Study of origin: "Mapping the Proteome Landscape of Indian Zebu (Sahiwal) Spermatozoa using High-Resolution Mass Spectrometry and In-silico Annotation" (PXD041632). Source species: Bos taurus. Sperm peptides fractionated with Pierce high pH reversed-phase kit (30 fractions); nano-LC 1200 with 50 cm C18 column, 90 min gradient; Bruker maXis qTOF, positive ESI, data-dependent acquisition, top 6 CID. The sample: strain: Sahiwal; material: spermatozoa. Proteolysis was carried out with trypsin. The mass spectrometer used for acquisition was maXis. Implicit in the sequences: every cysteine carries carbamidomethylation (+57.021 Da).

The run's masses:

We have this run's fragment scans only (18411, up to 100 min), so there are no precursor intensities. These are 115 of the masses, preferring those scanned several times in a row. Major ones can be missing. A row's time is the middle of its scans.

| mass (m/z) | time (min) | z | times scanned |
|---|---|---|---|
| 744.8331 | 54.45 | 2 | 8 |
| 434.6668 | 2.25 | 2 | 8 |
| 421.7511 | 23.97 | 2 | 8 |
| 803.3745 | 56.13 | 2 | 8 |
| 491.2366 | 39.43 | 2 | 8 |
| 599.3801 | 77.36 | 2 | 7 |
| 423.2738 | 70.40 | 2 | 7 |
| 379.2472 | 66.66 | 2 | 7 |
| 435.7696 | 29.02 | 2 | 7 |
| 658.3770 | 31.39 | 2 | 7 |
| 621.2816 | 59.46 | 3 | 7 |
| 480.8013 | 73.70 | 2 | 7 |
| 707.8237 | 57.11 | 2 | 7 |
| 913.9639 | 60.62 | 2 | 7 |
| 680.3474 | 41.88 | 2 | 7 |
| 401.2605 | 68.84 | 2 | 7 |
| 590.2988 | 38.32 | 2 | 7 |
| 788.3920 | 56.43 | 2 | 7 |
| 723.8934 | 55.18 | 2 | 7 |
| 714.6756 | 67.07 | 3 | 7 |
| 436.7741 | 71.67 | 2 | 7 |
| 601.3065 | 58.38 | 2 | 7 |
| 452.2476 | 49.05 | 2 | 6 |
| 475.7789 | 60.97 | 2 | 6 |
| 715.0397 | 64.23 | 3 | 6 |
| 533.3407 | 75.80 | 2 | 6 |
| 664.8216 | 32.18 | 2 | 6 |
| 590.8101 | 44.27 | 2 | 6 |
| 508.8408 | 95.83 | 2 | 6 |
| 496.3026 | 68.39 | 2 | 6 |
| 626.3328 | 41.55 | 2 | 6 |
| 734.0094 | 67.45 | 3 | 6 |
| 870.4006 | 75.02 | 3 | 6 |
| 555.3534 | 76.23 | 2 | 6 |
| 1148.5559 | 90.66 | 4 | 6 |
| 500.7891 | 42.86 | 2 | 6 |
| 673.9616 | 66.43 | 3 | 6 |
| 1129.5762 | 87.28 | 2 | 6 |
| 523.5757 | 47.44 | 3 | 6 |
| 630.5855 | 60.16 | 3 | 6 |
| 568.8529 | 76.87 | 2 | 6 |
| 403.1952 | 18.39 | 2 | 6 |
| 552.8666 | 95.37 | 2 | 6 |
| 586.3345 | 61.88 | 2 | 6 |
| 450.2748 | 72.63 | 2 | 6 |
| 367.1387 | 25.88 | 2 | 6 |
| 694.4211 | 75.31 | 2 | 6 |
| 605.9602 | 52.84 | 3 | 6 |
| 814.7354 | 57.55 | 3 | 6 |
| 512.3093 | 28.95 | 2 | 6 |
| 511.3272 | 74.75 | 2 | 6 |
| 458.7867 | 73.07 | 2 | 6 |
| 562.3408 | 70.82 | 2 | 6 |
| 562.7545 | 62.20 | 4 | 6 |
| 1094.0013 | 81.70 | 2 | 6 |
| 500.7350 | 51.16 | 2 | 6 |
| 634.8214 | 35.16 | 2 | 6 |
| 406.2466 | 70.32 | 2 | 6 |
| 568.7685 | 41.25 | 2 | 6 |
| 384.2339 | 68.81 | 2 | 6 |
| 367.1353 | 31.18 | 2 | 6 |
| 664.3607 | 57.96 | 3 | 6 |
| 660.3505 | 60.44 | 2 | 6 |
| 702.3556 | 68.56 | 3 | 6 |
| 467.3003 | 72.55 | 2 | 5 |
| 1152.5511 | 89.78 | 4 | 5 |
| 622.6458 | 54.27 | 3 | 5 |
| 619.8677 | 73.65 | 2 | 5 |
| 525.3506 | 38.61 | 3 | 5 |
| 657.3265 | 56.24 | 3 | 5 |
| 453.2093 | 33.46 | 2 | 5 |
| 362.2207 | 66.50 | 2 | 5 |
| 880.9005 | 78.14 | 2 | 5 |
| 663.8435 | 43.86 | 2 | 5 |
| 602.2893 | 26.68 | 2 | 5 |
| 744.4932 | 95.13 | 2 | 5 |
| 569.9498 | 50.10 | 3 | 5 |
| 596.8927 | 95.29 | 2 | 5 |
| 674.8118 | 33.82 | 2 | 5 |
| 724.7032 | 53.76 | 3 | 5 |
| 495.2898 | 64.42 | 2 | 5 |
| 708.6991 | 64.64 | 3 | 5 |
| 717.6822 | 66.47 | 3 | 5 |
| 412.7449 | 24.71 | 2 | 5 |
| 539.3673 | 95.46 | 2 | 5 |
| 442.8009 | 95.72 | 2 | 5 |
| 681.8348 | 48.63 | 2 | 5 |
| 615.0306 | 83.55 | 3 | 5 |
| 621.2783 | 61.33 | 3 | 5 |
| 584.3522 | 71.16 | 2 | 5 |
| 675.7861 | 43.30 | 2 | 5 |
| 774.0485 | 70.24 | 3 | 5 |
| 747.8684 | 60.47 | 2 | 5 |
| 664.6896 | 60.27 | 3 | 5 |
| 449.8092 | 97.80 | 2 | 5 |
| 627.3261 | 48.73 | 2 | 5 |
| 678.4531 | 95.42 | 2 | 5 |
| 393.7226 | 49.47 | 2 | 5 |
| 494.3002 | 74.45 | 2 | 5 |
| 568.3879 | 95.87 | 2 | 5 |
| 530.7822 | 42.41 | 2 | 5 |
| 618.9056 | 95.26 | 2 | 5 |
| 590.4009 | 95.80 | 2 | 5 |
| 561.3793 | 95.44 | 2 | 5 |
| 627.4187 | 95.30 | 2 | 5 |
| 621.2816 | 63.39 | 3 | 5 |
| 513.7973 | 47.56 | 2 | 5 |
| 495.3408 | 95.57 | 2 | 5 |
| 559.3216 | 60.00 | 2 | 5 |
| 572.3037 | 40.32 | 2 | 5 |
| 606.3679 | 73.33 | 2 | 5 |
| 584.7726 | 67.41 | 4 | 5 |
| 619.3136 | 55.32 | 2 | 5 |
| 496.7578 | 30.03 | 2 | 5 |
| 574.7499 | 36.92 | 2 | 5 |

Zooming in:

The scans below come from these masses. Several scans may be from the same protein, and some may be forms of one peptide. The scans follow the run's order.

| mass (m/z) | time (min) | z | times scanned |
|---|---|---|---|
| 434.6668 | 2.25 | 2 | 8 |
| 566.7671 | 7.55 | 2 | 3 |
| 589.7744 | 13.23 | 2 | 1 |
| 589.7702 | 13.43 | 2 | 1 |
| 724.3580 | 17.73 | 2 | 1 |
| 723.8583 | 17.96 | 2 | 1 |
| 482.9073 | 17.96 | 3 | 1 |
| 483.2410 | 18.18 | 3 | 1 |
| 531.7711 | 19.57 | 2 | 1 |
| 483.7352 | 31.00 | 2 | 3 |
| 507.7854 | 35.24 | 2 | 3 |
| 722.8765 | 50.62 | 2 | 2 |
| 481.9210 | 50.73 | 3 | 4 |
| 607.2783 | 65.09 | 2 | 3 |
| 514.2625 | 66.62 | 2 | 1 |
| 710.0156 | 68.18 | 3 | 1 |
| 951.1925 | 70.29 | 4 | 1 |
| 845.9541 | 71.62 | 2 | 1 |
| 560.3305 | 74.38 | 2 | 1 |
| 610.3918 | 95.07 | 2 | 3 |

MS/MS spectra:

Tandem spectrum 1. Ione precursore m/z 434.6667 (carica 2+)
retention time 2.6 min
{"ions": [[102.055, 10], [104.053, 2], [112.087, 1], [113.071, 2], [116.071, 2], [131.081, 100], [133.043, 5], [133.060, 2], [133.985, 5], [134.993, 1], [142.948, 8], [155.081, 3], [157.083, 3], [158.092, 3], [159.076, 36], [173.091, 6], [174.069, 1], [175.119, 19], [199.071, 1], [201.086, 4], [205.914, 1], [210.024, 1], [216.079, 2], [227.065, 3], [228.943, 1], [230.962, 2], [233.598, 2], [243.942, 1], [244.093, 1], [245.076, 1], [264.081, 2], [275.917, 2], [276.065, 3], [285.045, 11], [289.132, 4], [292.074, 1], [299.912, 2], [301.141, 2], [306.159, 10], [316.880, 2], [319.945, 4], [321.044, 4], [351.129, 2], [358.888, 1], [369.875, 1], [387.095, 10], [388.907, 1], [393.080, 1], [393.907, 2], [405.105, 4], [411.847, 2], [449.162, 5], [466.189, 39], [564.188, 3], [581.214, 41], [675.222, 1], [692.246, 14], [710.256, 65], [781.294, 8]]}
Ranked matches:
1) SAEDCMR: 0.99
Peak annotations:
131.081 → a2
710.256 → y5
581.214 → y4
466.189 → y3
159.076 → b2
175.119 → y1
692.246 → y5-H2O
387.095 → int EDC-H2O
306.159 → y2
102.055 → immonium E
781.294 → y6
173.091 → int AE-CO
133.043 → immonium C(cam)
449.162 → y3-NH3
405.105 → int EDC
289.132 → y2-NH3
201.086 → int AE
227.065 → int ED-H2O
158.092 → y1-NH3
276.065 → int DC
564.188 → y4-NH3
104.053 → immonium M
112.087 → immonium R-NH3
245.076 → int ED

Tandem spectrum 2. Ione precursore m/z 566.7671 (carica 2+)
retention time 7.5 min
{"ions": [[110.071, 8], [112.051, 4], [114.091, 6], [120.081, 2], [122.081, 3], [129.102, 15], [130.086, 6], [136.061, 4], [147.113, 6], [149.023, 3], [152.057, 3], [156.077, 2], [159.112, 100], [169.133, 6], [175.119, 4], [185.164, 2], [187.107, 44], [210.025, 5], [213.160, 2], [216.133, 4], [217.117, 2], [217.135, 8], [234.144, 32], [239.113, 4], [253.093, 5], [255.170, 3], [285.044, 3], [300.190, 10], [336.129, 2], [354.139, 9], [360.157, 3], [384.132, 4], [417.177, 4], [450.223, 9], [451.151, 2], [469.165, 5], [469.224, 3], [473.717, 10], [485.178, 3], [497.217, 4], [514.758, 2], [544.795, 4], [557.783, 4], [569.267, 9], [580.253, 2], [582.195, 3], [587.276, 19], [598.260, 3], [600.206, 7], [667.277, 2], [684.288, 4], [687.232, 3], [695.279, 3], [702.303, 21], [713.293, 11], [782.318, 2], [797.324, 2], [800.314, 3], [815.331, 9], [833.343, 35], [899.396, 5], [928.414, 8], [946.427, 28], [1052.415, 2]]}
Ranked matches:
1) SVIMDHTDSK: 0.99
Peak annotations:
159.112 → a2
187.107 → b2
833.343 → y7
234.144 → y2
946.427 → y8
702.303 → y6
587.276 → y5
129.102 → y1-H2O
300.190 → b3
473.717 → y8²⁺
815.331 → y7-H2O
450.223 → y4
354.139 → int DHT
569.267 → y5-H2O
928.414 → y8-H2O
110.071 → immonium H
147.113 → y1
130.086 → y1-NH3
253.093 → int DH
469.165 → int DHTD
899.396 → b8
239.113 → int HT
684.288 → y6-H2O
384.132 → int MDH
216.133 → y2-H2O
497.217 → int IMDH
417.177 → y7²⁺
360.157 → int IMD
485.178 → int MDHT
185.164 → int VI-CO
213.160 → int VI
217.117 → y2-NH3
336.129 → int DHT-H2O

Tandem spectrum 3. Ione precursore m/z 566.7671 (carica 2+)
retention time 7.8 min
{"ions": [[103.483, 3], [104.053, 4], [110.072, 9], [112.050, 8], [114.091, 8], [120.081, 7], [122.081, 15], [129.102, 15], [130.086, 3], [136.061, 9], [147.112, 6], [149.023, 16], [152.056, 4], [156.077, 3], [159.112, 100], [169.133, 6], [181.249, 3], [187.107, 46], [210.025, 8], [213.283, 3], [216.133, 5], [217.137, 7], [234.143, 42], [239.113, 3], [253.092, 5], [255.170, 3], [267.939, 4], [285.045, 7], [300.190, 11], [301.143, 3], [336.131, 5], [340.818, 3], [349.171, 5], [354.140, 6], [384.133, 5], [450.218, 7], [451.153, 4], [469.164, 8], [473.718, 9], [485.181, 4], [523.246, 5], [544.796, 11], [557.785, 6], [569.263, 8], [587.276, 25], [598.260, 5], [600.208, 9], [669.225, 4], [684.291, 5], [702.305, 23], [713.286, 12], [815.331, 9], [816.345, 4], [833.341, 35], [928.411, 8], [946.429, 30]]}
Same precursor as scan 2 and at about the same time. The peaks in common include that scan's y1, y2, y4, y5, y6, y7, y8 and y8²⁺.
Ranked matches:
1) SVIMDHTDSK: 0.99
Peak annotations:
159.112 → a2
187.107 → b2
234.143 → y2
833.341 → y7
946.429 → y8
587.276 → y5
702.305 → y6
129.102 → y1-H2O
300.190 → b3
815.331 → y7-H2O
473.718 → y8²⁺
110.072 → immonium H
469.164 → int DHTD
928.411 → y8-H2O
569.263 → y5-H2O
450.218 → y4
147.112 → y1
354.140 → int DHT
336.131 → int DHT-H2O
384.133 → int MDH
684.291 → y6-H2O
349.171 → y3
253.092 → int DH
523.246 → y9²⁺
216.133 → y2-H2O
485.181 → int MDHT
104.053 → immonium M
239.113 → int HT
130.086 → y1-NH3

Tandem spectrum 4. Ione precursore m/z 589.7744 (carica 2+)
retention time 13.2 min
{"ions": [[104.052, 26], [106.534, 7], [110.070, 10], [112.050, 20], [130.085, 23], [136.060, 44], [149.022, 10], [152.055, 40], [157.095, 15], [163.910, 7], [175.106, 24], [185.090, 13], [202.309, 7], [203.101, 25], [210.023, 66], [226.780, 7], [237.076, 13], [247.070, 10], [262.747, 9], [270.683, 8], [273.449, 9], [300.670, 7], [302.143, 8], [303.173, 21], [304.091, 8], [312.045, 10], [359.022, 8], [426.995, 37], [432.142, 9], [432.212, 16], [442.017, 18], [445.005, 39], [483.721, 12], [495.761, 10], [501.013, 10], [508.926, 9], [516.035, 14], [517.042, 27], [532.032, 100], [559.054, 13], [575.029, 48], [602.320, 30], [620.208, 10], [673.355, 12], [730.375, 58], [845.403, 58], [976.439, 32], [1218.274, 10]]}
Ranked matches:
1) TTMDGAAVEAGR: 0.99
Peak annotations:
845.403 → y9
730.375 → y8
976.439 → y10
602.320 → y6
104.052 → immonium M
203.101 → b2
175.106 → a2
303.173 → y3
432.212 → y4
185.090 → b2-H2O
673.355 → y7
304.091 → int MDG

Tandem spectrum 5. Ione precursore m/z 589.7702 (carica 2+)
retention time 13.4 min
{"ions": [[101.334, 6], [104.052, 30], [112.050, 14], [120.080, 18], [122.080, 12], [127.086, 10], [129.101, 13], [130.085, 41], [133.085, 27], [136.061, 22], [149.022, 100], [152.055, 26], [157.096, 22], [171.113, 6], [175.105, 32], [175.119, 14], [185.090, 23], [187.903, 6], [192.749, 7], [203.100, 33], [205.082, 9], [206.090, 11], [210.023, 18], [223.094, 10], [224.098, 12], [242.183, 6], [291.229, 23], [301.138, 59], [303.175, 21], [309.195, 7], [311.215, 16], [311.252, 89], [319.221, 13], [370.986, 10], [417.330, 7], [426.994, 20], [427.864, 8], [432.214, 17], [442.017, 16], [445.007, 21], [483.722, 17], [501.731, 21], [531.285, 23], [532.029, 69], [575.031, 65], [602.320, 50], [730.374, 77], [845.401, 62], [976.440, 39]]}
The same precursor as scan 4 and at about the same time. The peaks in common include that scan's b2, y3, y4, y6, y8, y9 and y10.
Ranked matches:
1) TTMDGAAVEAGR: 0.99
Peak annotations:
730.374 → y8
845.401 → y9
602.320 → y6
976.440 → y10
203.100 → b2
175.105 → a2
104.052 → immonium M
185.090 → b2-H2O
531.285 → y5
303.175 → y3
432.214 → y4
175.119 → y1

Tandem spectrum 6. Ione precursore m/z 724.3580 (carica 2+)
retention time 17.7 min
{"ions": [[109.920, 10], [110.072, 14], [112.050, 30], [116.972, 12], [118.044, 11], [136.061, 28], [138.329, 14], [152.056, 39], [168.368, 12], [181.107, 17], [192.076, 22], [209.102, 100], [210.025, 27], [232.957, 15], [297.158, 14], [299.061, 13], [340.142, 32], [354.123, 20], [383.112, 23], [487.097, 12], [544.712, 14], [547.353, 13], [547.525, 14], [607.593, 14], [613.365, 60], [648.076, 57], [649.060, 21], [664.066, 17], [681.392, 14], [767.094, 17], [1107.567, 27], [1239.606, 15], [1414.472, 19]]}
Ranked matches:
1) AHMGPQPDPAQGLK at M+1: 0.55
Peak annotations:
209.102 → b2
613.365 → y6
340.142 → b3
1107.567 → y11
181.107 → a2
110.072 → immonium H
297.158 → int PAQ

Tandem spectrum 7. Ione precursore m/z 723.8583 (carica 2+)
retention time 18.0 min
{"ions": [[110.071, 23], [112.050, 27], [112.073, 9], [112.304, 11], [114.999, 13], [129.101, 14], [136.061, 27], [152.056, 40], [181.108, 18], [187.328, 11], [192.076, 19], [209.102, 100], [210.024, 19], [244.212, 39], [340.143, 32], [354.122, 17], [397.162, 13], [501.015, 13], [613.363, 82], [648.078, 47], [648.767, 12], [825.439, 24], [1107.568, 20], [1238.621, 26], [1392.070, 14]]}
Ranked matches:
1) AHMGPQPDPAQGLK: 0.90
Peak annotations:
209.102 → b2
613.363 → y6
340.143 → b3
1238.621 → y12
825.439 → y8
110.071 → immonium H
1107.568 → y11
181.108 → a2
129.101 → y1-H2O
397.162 → b4

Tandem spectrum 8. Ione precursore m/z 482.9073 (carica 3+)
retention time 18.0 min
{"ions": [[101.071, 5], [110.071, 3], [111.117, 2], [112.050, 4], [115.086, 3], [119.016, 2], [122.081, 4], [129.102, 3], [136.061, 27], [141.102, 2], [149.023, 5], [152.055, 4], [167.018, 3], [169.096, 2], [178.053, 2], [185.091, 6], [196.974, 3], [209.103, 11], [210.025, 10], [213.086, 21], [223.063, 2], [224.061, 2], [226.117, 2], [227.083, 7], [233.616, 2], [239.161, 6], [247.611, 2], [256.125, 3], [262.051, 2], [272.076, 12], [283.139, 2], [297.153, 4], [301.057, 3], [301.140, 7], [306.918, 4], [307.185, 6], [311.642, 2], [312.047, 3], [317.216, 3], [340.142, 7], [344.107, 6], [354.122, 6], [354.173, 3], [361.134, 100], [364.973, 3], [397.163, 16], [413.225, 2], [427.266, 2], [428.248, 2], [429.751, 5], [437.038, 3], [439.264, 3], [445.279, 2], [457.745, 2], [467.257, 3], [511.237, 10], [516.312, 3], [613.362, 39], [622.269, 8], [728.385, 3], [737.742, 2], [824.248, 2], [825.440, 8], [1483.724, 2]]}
The same neutral mass as scan 7, at another charge and at about the same time. Recurring here: that scan's b2, b3, b4, y6 and y8.
Ranked matches:
1) AHMGPQPDPAQGLK: 0.99
Peak annotations:
613.362 → y6
397.163 → b4
209.103 → b2
825.440 → y8
622.269 → b6
340.142 → b3
307.185 → y6²⁺
101.071 → immonium Q
297.153 → int PAQ
110.071 → immonium H
317.216 → y3
354.173 → int PAQG
129.102 → y1-H2O
516.312 → y5
467.257 → int PAQGL
728.385 → y7
283.139 → int GPQ
445.279 → y4
247.611 → b5²⁺
413.225 → y8²⁺
427.266 → y4-H2O
428.248 → y4-NH3
311.642 → b6²⁺

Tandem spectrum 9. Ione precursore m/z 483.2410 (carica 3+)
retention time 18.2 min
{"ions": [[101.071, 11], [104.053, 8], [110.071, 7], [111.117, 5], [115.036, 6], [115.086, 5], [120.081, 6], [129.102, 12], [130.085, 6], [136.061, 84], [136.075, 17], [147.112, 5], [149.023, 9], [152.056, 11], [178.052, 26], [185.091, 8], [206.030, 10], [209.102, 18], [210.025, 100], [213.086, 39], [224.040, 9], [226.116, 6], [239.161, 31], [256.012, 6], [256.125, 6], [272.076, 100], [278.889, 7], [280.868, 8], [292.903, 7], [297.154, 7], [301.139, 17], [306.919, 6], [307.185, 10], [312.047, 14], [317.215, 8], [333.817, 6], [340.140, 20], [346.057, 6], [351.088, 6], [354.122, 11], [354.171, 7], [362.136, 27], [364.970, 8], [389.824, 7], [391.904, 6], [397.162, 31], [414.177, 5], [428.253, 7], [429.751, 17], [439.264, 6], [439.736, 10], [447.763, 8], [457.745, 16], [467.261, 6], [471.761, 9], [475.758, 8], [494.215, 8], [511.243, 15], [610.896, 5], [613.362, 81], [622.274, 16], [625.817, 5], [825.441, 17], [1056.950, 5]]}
Ranked matches:
1) AHMGPQPDPAQGLK at M+1: 0.99
Peak annotations:
613.362 → y6
397.162 → b4
340.140 → b3
209.102 → b2
825.441 → y8
622.274 → b6
129.102 → y1-H2O
101.071 → immonium Q
307.185 → y6²⁺
317.215 → y3
104.053 → immonium M
494.215 → b5
110.071 → immonium H
297.154 → int PAQ
467.261 → int PAQGL
130.085 → y1-NH3
147.112 → y1
414.177 → int MGPQ

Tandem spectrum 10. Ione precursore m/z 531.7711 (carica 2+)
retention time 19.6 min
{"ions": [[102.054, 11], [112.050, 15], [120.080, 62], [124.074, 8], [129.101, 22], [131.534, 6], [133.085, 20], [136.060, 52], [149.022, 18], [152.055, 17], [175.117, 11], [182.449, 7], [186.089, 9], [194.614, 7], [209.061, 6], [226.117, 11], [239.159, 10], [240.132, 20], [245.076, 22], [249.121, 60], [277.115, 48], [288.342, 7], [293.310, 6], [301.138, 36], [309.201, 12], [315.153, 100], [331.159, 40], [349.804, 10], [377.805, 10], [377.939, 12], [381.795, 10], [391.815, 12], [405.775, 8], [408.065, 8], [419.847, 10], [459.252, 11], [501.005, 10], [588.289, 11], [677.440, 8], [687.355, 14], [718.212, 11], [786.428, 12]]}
Ranked matches:
1) FEVVEKPQS: 0.99
Peak annotations:
120.080 → immonium F
249.121 → a2
277.115 → b2
331.159 → y3
687.355 → y6
786.428 → y7
102.054 → immonium E
588.289 → y5
459.252 → y4

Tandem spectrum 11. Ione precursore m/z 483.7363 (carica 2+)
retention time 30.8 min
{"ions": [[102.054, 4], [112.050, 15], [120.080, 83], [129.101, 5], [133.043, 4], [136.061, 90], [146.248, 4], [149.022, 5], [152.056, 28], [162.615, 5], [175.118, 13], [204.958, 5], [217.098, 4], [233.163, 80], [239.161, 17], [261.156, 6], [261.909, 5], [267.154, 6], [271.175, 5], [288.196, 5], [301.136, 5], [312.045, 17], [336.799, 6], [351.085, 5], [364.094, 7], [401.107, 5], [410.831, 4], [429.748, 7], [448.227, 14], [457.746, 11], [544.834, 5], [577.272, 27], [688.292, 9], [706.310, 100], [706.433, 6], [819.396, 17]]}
Ranked matches:
1) FIEECLR: 0.90
Peak annotations:
706.310 → y5
120.080 → immonium F
233.163 → a2
577.272 → y4
819.396 → y6
448.227 → y3
175.118 → y1
688.292 → y5-H2O
261.156 → b2
288.196 → y2
271.175 → y2-NH3
133.043 → immonium C(cam)
102.054 → immonium E

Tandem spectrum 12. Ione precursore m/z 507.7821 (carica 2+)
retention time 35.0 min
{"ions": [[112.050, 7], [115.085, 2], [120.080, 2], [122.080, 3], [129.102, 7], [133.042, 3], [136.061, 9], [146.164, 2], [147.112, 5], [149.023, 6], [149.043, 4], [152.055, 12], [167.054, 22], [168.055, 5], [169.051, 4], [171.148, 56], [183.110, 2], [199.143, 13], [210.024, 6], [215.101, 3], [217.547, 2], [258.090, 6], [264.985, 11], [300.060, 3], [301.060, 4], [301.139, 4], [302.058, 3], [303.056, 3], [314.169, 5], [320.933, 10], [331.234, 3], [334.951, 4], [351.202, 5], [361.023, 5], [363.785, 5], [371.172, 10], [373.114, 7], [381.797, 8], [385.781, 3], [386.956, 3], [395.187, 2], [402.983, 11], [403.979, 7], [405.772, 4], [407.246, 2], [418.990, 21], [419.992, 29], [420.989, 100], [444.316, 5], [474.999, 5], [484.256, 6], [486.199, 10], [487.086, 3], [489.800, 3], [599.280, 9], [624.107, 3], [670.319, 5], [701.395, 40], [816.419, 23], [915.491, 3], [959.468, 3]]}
Ranked matches:
1) VVDPCLLAK: 0.99
Peak annotations:
171.148 → a2
701.395 → y6
816.419 → y7
199.143 → b2
486.199 → int DPCL
371.172 → int PCL
129.102 → y1-H2O
373.114 → int DPC
484.256 → int PCLL
314.169 → b3
147.112 → y1
351.202 → y6²⁺
444.316 → y4
133.042 → immonium C(cam)
915.491 → y8
331.234 → y3

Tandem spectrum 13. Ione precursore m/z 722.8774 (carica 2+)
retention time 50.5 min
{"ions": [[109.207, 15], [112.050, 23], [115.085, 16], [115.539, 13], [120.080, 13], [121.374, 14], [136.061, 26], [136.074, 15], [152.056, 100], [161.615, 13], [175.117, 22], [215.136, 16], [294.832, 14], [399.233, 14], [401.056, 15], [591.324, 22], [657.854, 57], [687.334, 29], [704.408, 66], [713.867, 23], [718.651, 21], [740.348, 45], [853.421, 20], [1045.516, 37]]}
Ranked matches:
1) ELRPEDIPVYGR at M+1: 0.90
Peak annotations:
704.408 → y6
657.854 → y11²⁺
740.348 → b6
1045.516 → y9
713.867 → parent-NH3²⁺
591.324 → y5
175.117 → y1
853.421 → b7
215.136 → a2
136.074 → immonium Y
399.233 → b3

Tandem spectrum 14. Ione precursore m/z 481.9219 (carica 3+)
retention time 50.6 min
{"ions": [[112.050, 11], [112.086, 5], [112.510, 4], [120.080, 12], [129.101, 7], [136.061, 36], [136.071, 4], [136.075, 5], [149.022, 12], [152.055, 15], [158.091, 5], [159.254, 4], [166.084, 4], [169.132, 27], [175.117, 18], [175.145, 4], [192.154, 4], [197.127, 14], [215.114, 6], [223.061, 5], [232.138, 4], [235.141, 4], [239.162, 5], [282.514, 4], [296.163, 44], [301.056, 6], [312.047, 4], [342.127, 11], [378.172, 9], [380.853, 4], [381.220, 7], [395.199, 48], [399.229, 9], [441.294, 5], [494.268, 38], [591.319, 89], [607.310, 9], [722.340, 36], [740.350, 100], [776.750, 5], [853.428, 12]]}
Ranked matches:
1) ELRPEDIPVYGR: 0.99
Peak annotations:
740.350 → b6
591.319 → y5
395.199 → y3
296.163 → y5²⁺
494.268 → y4
722.340 → b6-H2O
169.132 → int PV-CO
175.117 → y1
197.127 → int PV
853.428 → b7
342.127 → int PED
607.310 → b5-H2O
378.172 → y3-NH3
399.229 → b3
381.220 → b3-H2O
215.114 → y2-NH3
112.086 → immonium R-NH3
158.091 → y1-NH3
136.075 → immonium Y
232.138 → y2

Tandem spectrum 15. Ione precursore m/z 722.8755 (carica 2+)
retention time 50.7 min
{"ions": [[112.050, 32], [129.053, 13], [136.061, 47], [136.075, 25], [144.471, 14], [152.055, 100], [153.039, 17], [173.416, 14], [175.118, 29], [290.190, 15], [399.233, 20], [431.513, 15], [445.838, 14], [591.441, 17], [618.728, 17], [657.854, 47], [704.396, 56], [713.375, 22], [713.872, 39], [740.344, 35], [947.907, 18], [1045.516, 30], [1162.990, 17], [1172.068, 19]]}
Ranked matches:
1) ELRPEDIPVYGR at M+1: 0.60
Peak annotations:
704.396 → y6
657.854 → y11²⁺
713.872 → parent-NH3²⁺
740.344 → b6
1045.516 → y9
175.118 → y1
136.075 → immonium Y
713.375 → parent-H2O²⁺
399.233 → b3

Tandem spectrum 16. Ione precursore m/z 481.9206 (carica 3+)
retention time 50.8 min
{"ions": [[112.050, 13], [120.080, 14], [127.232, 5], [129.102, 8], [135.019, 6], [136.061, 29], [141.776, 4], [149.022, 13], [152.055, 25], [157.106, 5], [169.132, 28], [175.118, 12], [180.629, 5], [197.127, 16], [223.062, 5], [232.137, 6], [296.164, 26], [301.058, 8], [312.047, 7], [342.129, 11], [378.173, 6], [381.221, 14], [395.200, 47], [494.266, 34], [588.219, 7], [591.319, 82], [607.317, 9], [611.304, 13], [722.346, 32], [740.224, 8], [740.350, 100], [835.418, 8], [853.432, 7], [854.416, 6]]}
Same precursor as scan 14 and at about the same time. Shared peaks include that scan's b6, b7, y1, y2, y3, y4, y5 and y5²⁺.
Ranked matches:
1) ELRPEDIPVYGR: 0.99
Peak annotations:
740.350 → b6
591.319 → y5
395.200 → y3
494.266 → y4
722.346 → b6-H2O
169.132 → int PV-CO
296.164 → y5²⁺
197.127 → int PV
381.221 → b3-H2O
175.118 → y1
342.129 → int PED
607.317 → b5-H2O
835.418 → b7-H2O
853.432 → b7
378.173 → y3-NH3
232.137 → y2
157.106 → y1-H2O

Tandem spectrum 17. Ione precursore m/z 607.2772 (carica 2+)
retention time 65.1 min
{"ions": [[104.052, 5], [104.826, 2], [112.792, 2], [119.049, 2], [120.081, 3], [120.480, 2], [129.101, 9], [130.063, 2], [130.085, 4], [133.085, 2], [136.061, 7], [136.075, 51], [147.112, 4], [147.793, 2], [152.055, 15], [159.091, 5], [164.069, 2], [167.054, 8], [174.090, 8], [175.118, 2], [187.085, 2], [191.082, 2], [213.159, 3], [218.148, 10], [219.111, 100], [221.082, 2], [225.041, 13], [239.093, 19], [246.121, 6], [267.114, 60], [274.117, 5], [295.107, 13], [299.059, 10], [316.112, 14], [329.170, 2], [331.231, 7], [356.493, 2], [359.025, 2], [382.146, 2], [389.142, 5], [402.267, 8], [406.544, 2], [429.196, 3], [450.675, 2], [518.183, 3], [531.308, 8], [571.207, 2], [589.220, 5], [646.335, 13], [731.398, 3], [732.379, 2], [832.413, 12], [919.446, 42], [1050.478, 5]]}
Ranked matches:
1) YMSWDEALAK: 0.99
Peak annotations:
267.114 → a2
136.075 → immonium Y
919.446 → y8
316.112 → int DEA
646.335 → y6
295.107 → b2
832.413 → y7
218.148 → y2
129.101 → y1-H2O
402.267 → y4
531.308 → y5
331.231 → y3
246.121 → int SW-CO
1050.478 → y9
104.052 → immonium M
389.142 → int SWD
274.117 → int SW
159.091 → immonium W
147.112 → y1
130.085 → y1-NH3
518.183 → int SWDE
429.196 → int DEAL
382.146 → b3

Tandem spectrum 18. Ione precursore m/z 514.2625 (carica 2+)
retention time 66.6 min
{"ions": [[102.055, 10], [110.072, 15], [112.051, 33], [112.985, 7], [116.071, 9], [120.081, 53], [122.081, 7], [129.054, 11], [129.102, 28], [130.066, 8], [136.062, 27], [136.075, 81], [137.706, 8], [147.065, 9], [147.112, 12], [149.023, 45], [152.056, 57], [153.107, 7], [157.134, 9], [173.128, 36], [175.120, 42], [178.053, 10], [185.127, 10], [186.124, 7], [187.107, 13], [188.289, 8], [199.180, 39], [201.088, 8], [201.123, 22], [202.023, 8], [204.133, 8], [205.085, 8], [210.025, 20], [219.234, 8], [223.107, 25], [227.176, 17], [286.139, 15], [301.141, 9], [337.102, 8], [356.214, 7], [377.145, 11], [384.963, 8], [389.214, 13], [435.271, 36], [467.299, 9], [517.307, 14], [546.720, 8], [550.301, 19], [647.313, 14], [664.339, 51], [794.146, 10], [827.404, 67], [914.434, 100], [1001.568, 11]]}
Ranked matches:
1) ISYNDFLR: 0.99
Peak annotations:
914.434 → y7
136.075 → immonium Y
827.404 → y6
120.081 → immonium F
664.339 → y5
175.120 → y1
435.271 → y3
173.128 → a2
201.123 → b2
550.301 → y4
647.313 → y5-NH3
377.145 → int NDF

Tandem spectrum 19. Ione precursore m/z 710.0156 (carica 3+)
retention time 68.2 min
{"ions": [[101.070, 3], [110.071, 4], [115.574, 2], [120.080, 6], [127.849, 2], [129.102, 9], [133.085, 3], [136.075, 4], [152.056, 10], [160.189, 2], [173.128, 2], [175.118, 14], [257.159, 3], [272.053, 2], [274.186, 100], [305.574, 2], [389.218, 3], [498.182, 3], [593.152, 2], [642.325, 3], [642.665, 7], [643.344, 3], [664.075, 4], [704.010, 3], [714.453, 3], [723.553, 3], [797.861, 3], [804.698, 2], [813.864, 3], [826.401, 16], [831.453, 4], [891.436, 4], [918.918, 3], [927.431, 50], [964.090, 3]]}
Ranked matches: unassigned

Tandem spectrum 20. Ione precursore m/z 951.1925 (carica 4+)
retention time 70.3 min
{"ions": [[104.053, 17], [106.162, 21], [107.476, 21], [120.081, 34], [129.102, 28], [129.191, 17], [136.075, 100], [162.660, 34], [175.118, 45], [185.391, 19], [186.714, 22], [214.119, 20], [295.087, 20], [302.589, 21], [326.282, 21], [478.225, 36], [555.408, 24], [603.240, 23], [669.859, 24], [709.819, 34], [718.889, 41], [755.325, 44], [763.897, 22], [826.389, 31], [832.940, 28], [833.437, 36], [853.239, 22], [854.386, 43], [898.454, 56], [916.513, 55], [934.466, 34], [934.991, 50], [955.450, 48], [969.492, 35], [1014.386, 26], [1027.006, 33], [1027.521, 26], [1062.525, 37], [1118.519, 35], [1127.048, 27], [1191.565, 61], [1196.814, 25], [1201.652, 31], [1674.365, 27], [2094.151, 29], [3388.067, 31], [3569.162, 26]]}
Ranked matches:
1) SRCFGFVTYSNVEEADAAMAASPHAVDGNTVELKR at M+2: 0.80
2) SRCFGFVTYSN(+0.98)VEEADAAMAASPHAVDGNTVELKR at M+1: 0.10
Peak annotations for the leading candidate:
136.075 → immonium Y
1191.565 → y23²⁺
898.454 → y17²⁺
916.513 → y8
955.450 → b8
175.118 → y1
755.325 → b6
854.386 → b7
1062.525 → y21²⁺
833.437 → y16²⁺ iso1
478.225 → b8²⁺
1118.519 → b9
969.492 → y19²⁺
709.819 → b12²⁺
120.081 → immonium F
1027.006 → y20²⁺
1201.652 → y11
832.940 → y16²⁺
1127.048 → y22²⁺
669.859 → y12²⁺
214.119 → int NV
104.053 → immonium M

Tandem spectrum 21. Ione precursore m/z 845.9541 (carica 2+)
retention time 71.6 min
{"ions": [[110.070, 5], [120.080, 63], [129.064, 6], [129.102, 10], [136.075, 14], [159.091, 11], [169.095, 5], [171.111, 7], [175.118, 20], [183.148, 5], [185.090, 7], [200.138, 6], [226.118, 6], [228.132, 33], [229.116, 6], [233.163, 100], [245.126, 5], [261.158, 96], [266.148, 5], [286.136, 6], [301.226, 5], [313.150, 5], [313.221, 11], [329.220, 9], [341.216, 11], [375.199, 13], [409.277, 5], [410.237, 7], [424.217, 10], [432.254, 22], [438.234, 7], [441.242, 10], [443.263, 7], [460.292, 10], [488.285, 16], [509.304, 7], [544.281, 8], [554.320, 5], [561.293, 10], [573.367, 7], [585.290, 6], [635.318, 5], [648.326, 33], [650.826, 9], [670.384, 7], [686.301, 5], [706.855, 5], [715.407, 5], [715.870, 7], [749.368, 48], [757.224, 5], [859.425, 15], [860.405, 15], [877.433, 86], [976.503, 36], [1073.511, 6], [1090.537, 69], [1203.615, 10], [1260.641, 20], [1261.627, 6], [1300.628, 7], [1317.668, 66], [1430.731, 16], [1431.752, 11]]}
Ranked matches:
1) LFIGGLNVQTSESGLR: 0.99
Peak annotations:
233.163 → a2
261.158 → b2
877.433 → y8
1090.537 → y10
1317.668 → y13
120.080 → immonium F
749.368 → y7
976.503 → y9
228.132 → int LN
648.326 → y6
432.254 → y4
1260.641 → y12
175.118 → y1
1430.731 → y14
488.285 → b5
860.405 → y8-NH3
859.425 → y8-H2O
375.199 → int FIGG
341.216 → int IGGL
561.293 → y5
1203.615 → y11
650.826 → y13-NH3²⁺
171.111 → int IG
1300.628 → y13-NH3
715.870 → y14²⁺
1073.511 → y10-NH3
200.138 → int LN-CO
715.407 → b7

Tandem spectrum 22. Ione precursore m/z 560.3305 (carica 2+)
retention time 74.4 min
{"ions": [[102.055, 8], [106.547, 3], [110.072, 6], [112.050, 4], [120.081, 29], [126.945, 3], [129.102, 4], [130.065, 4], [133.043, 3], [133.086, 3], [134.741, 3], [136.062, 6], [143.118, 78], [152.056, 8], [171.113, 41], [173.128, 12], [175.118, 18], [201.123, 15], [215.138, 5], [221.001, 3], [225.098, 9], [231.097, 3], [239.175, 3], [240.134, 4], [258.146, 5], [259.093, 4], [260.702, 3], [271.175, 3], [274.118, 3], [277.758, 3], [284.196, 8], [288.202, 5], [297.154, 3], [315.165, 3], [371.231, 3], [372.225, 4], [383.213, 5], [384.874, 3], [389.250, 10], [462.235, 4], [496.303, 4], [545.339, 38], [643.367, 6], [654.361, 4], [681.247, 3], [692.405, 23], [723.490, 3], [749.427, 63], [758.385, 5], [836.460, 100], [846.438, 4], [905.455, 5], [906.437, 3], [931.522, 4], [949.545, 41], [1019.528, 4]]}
Ranked matches:
1) GILSGFGVTLR: 0.99
Peak annotations:
836.460 → y8
143.118 → a2
749.427 → y7
949.545 → y9
171.113 → b2
545.339 → y5
120.081 → immonium F
692.405 → y6
175.118 → y1
201.123 → int LS
173.128 → int LS-CO
389.250 → y3
284.196 → b3
215.138 → int TL
288.202 → y2
258.146 → int LSG
240.134 → int LSG-H2O
372.225 → y3-NH3
371.231 → b4
271.175 → y2-NH3

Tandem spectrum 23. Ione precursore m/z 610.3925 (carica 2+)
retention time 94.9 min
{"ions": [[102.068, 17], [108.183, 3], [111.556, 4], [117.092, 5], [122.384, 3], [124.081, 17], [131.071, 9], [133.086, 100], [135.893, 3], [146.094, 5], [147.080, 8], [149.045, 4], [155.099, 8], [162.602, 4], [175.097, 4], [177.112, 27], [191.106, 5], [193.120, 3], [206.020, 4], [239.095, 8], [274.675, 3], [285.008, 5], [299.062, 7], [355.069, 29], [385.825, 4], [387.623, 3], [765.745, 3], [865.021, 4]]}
Ranked matches: unassigned

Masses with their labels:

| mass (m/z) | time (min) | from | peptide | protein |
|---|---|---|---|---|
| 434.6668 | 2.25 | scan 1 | SAEDCMR | Pancreatic trypsin inhibitor (P00974) |
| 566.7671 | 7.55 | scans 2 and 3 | SVIMDHTDSK | SPACDR |
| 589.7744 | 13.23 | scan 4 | TTMDGAAVEAGR | SPACDR |
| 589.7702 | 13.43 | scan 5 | TTMDGAAVEAGR | SPACDR |
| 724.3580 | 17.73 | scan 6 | AHMGPQPDPAQGLK at M+1 (uncertain) | SPACDR, if the peptide is right |
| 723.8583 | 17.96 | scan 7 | AHMGPQPDPAQGLK | SPACDR |
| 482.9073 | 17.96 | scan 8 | AHMGPQPDPAQGLK | SPACDR |
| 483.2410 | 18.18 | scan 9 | AHMGPQPDPAQGLK at M+1 | SPACDR |
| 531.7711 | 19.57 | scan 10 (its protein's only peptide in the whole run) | FEVVEKPQS | ATP5PF (rests on one peptide) |
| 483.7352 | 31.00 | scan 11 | FIEECLR | GLIPR1L1 |
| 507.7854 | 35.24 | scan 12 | VVDPCLLAK | SPACDR |
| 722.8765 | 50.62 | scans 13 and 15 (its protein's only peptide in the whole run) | ELRPEDIPVYGR at M+1 | PRM2 (rests on one peptide) |
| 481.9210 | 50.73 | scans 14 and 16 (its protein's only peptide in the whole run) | ELRPEDIPVYGR | PRM2 (rests on one peptide) |
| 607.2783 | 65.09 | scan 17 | YMSWDEALAK | GLIPR1L1 |
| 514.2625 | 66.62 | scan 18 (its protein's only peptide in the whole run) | ISYNDFLR | EFCAB6 (rests on one peptide) |
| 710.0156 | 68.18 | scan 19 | unknown | - |
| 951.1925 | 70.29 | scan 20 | SRCFGFVTYSNVEEADAAMAASPHAVDGNTVELKR at M+2 (uncertain) | HNRNPA0 |
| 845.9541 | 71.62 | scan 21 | LFIGGLNVQTSESGLR | HNRNPA0 |
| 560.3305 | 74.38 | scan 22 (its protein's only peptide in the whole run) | GILSGFGVTLR | Solute carrier family 25 member 3 (A6QQ54) (rests on one peptide) |
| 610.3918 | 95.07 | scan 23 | likely an ethoxylated polymer, one of a series with steps of C2H4O | - |

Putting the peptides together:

- Scans 2, 3, 4, 5, 7, 8, 9 and 12: 4 peptides of Sperm acrosome developmental regulator (SPACDR, Q2T9X5). These scans cover residues 28-37, 73-93 and 184-197 of its 204 residues. Scan 6 may belong here too.
- Scans 11 and 17: 2 peptides of GLIPR1-like protein 1 (GLIPR1L1, Q32LB5). These scans cover residues 34-40 and 58-67 of its 241 residues.
- Scans 20 and 21: 2 peptides of Heterogeneous nuclear ribonucleoprotein A0 (HNRNPA0, F6RSR1). These scans cover residues 9-24 and 47-81 of its 314 residues.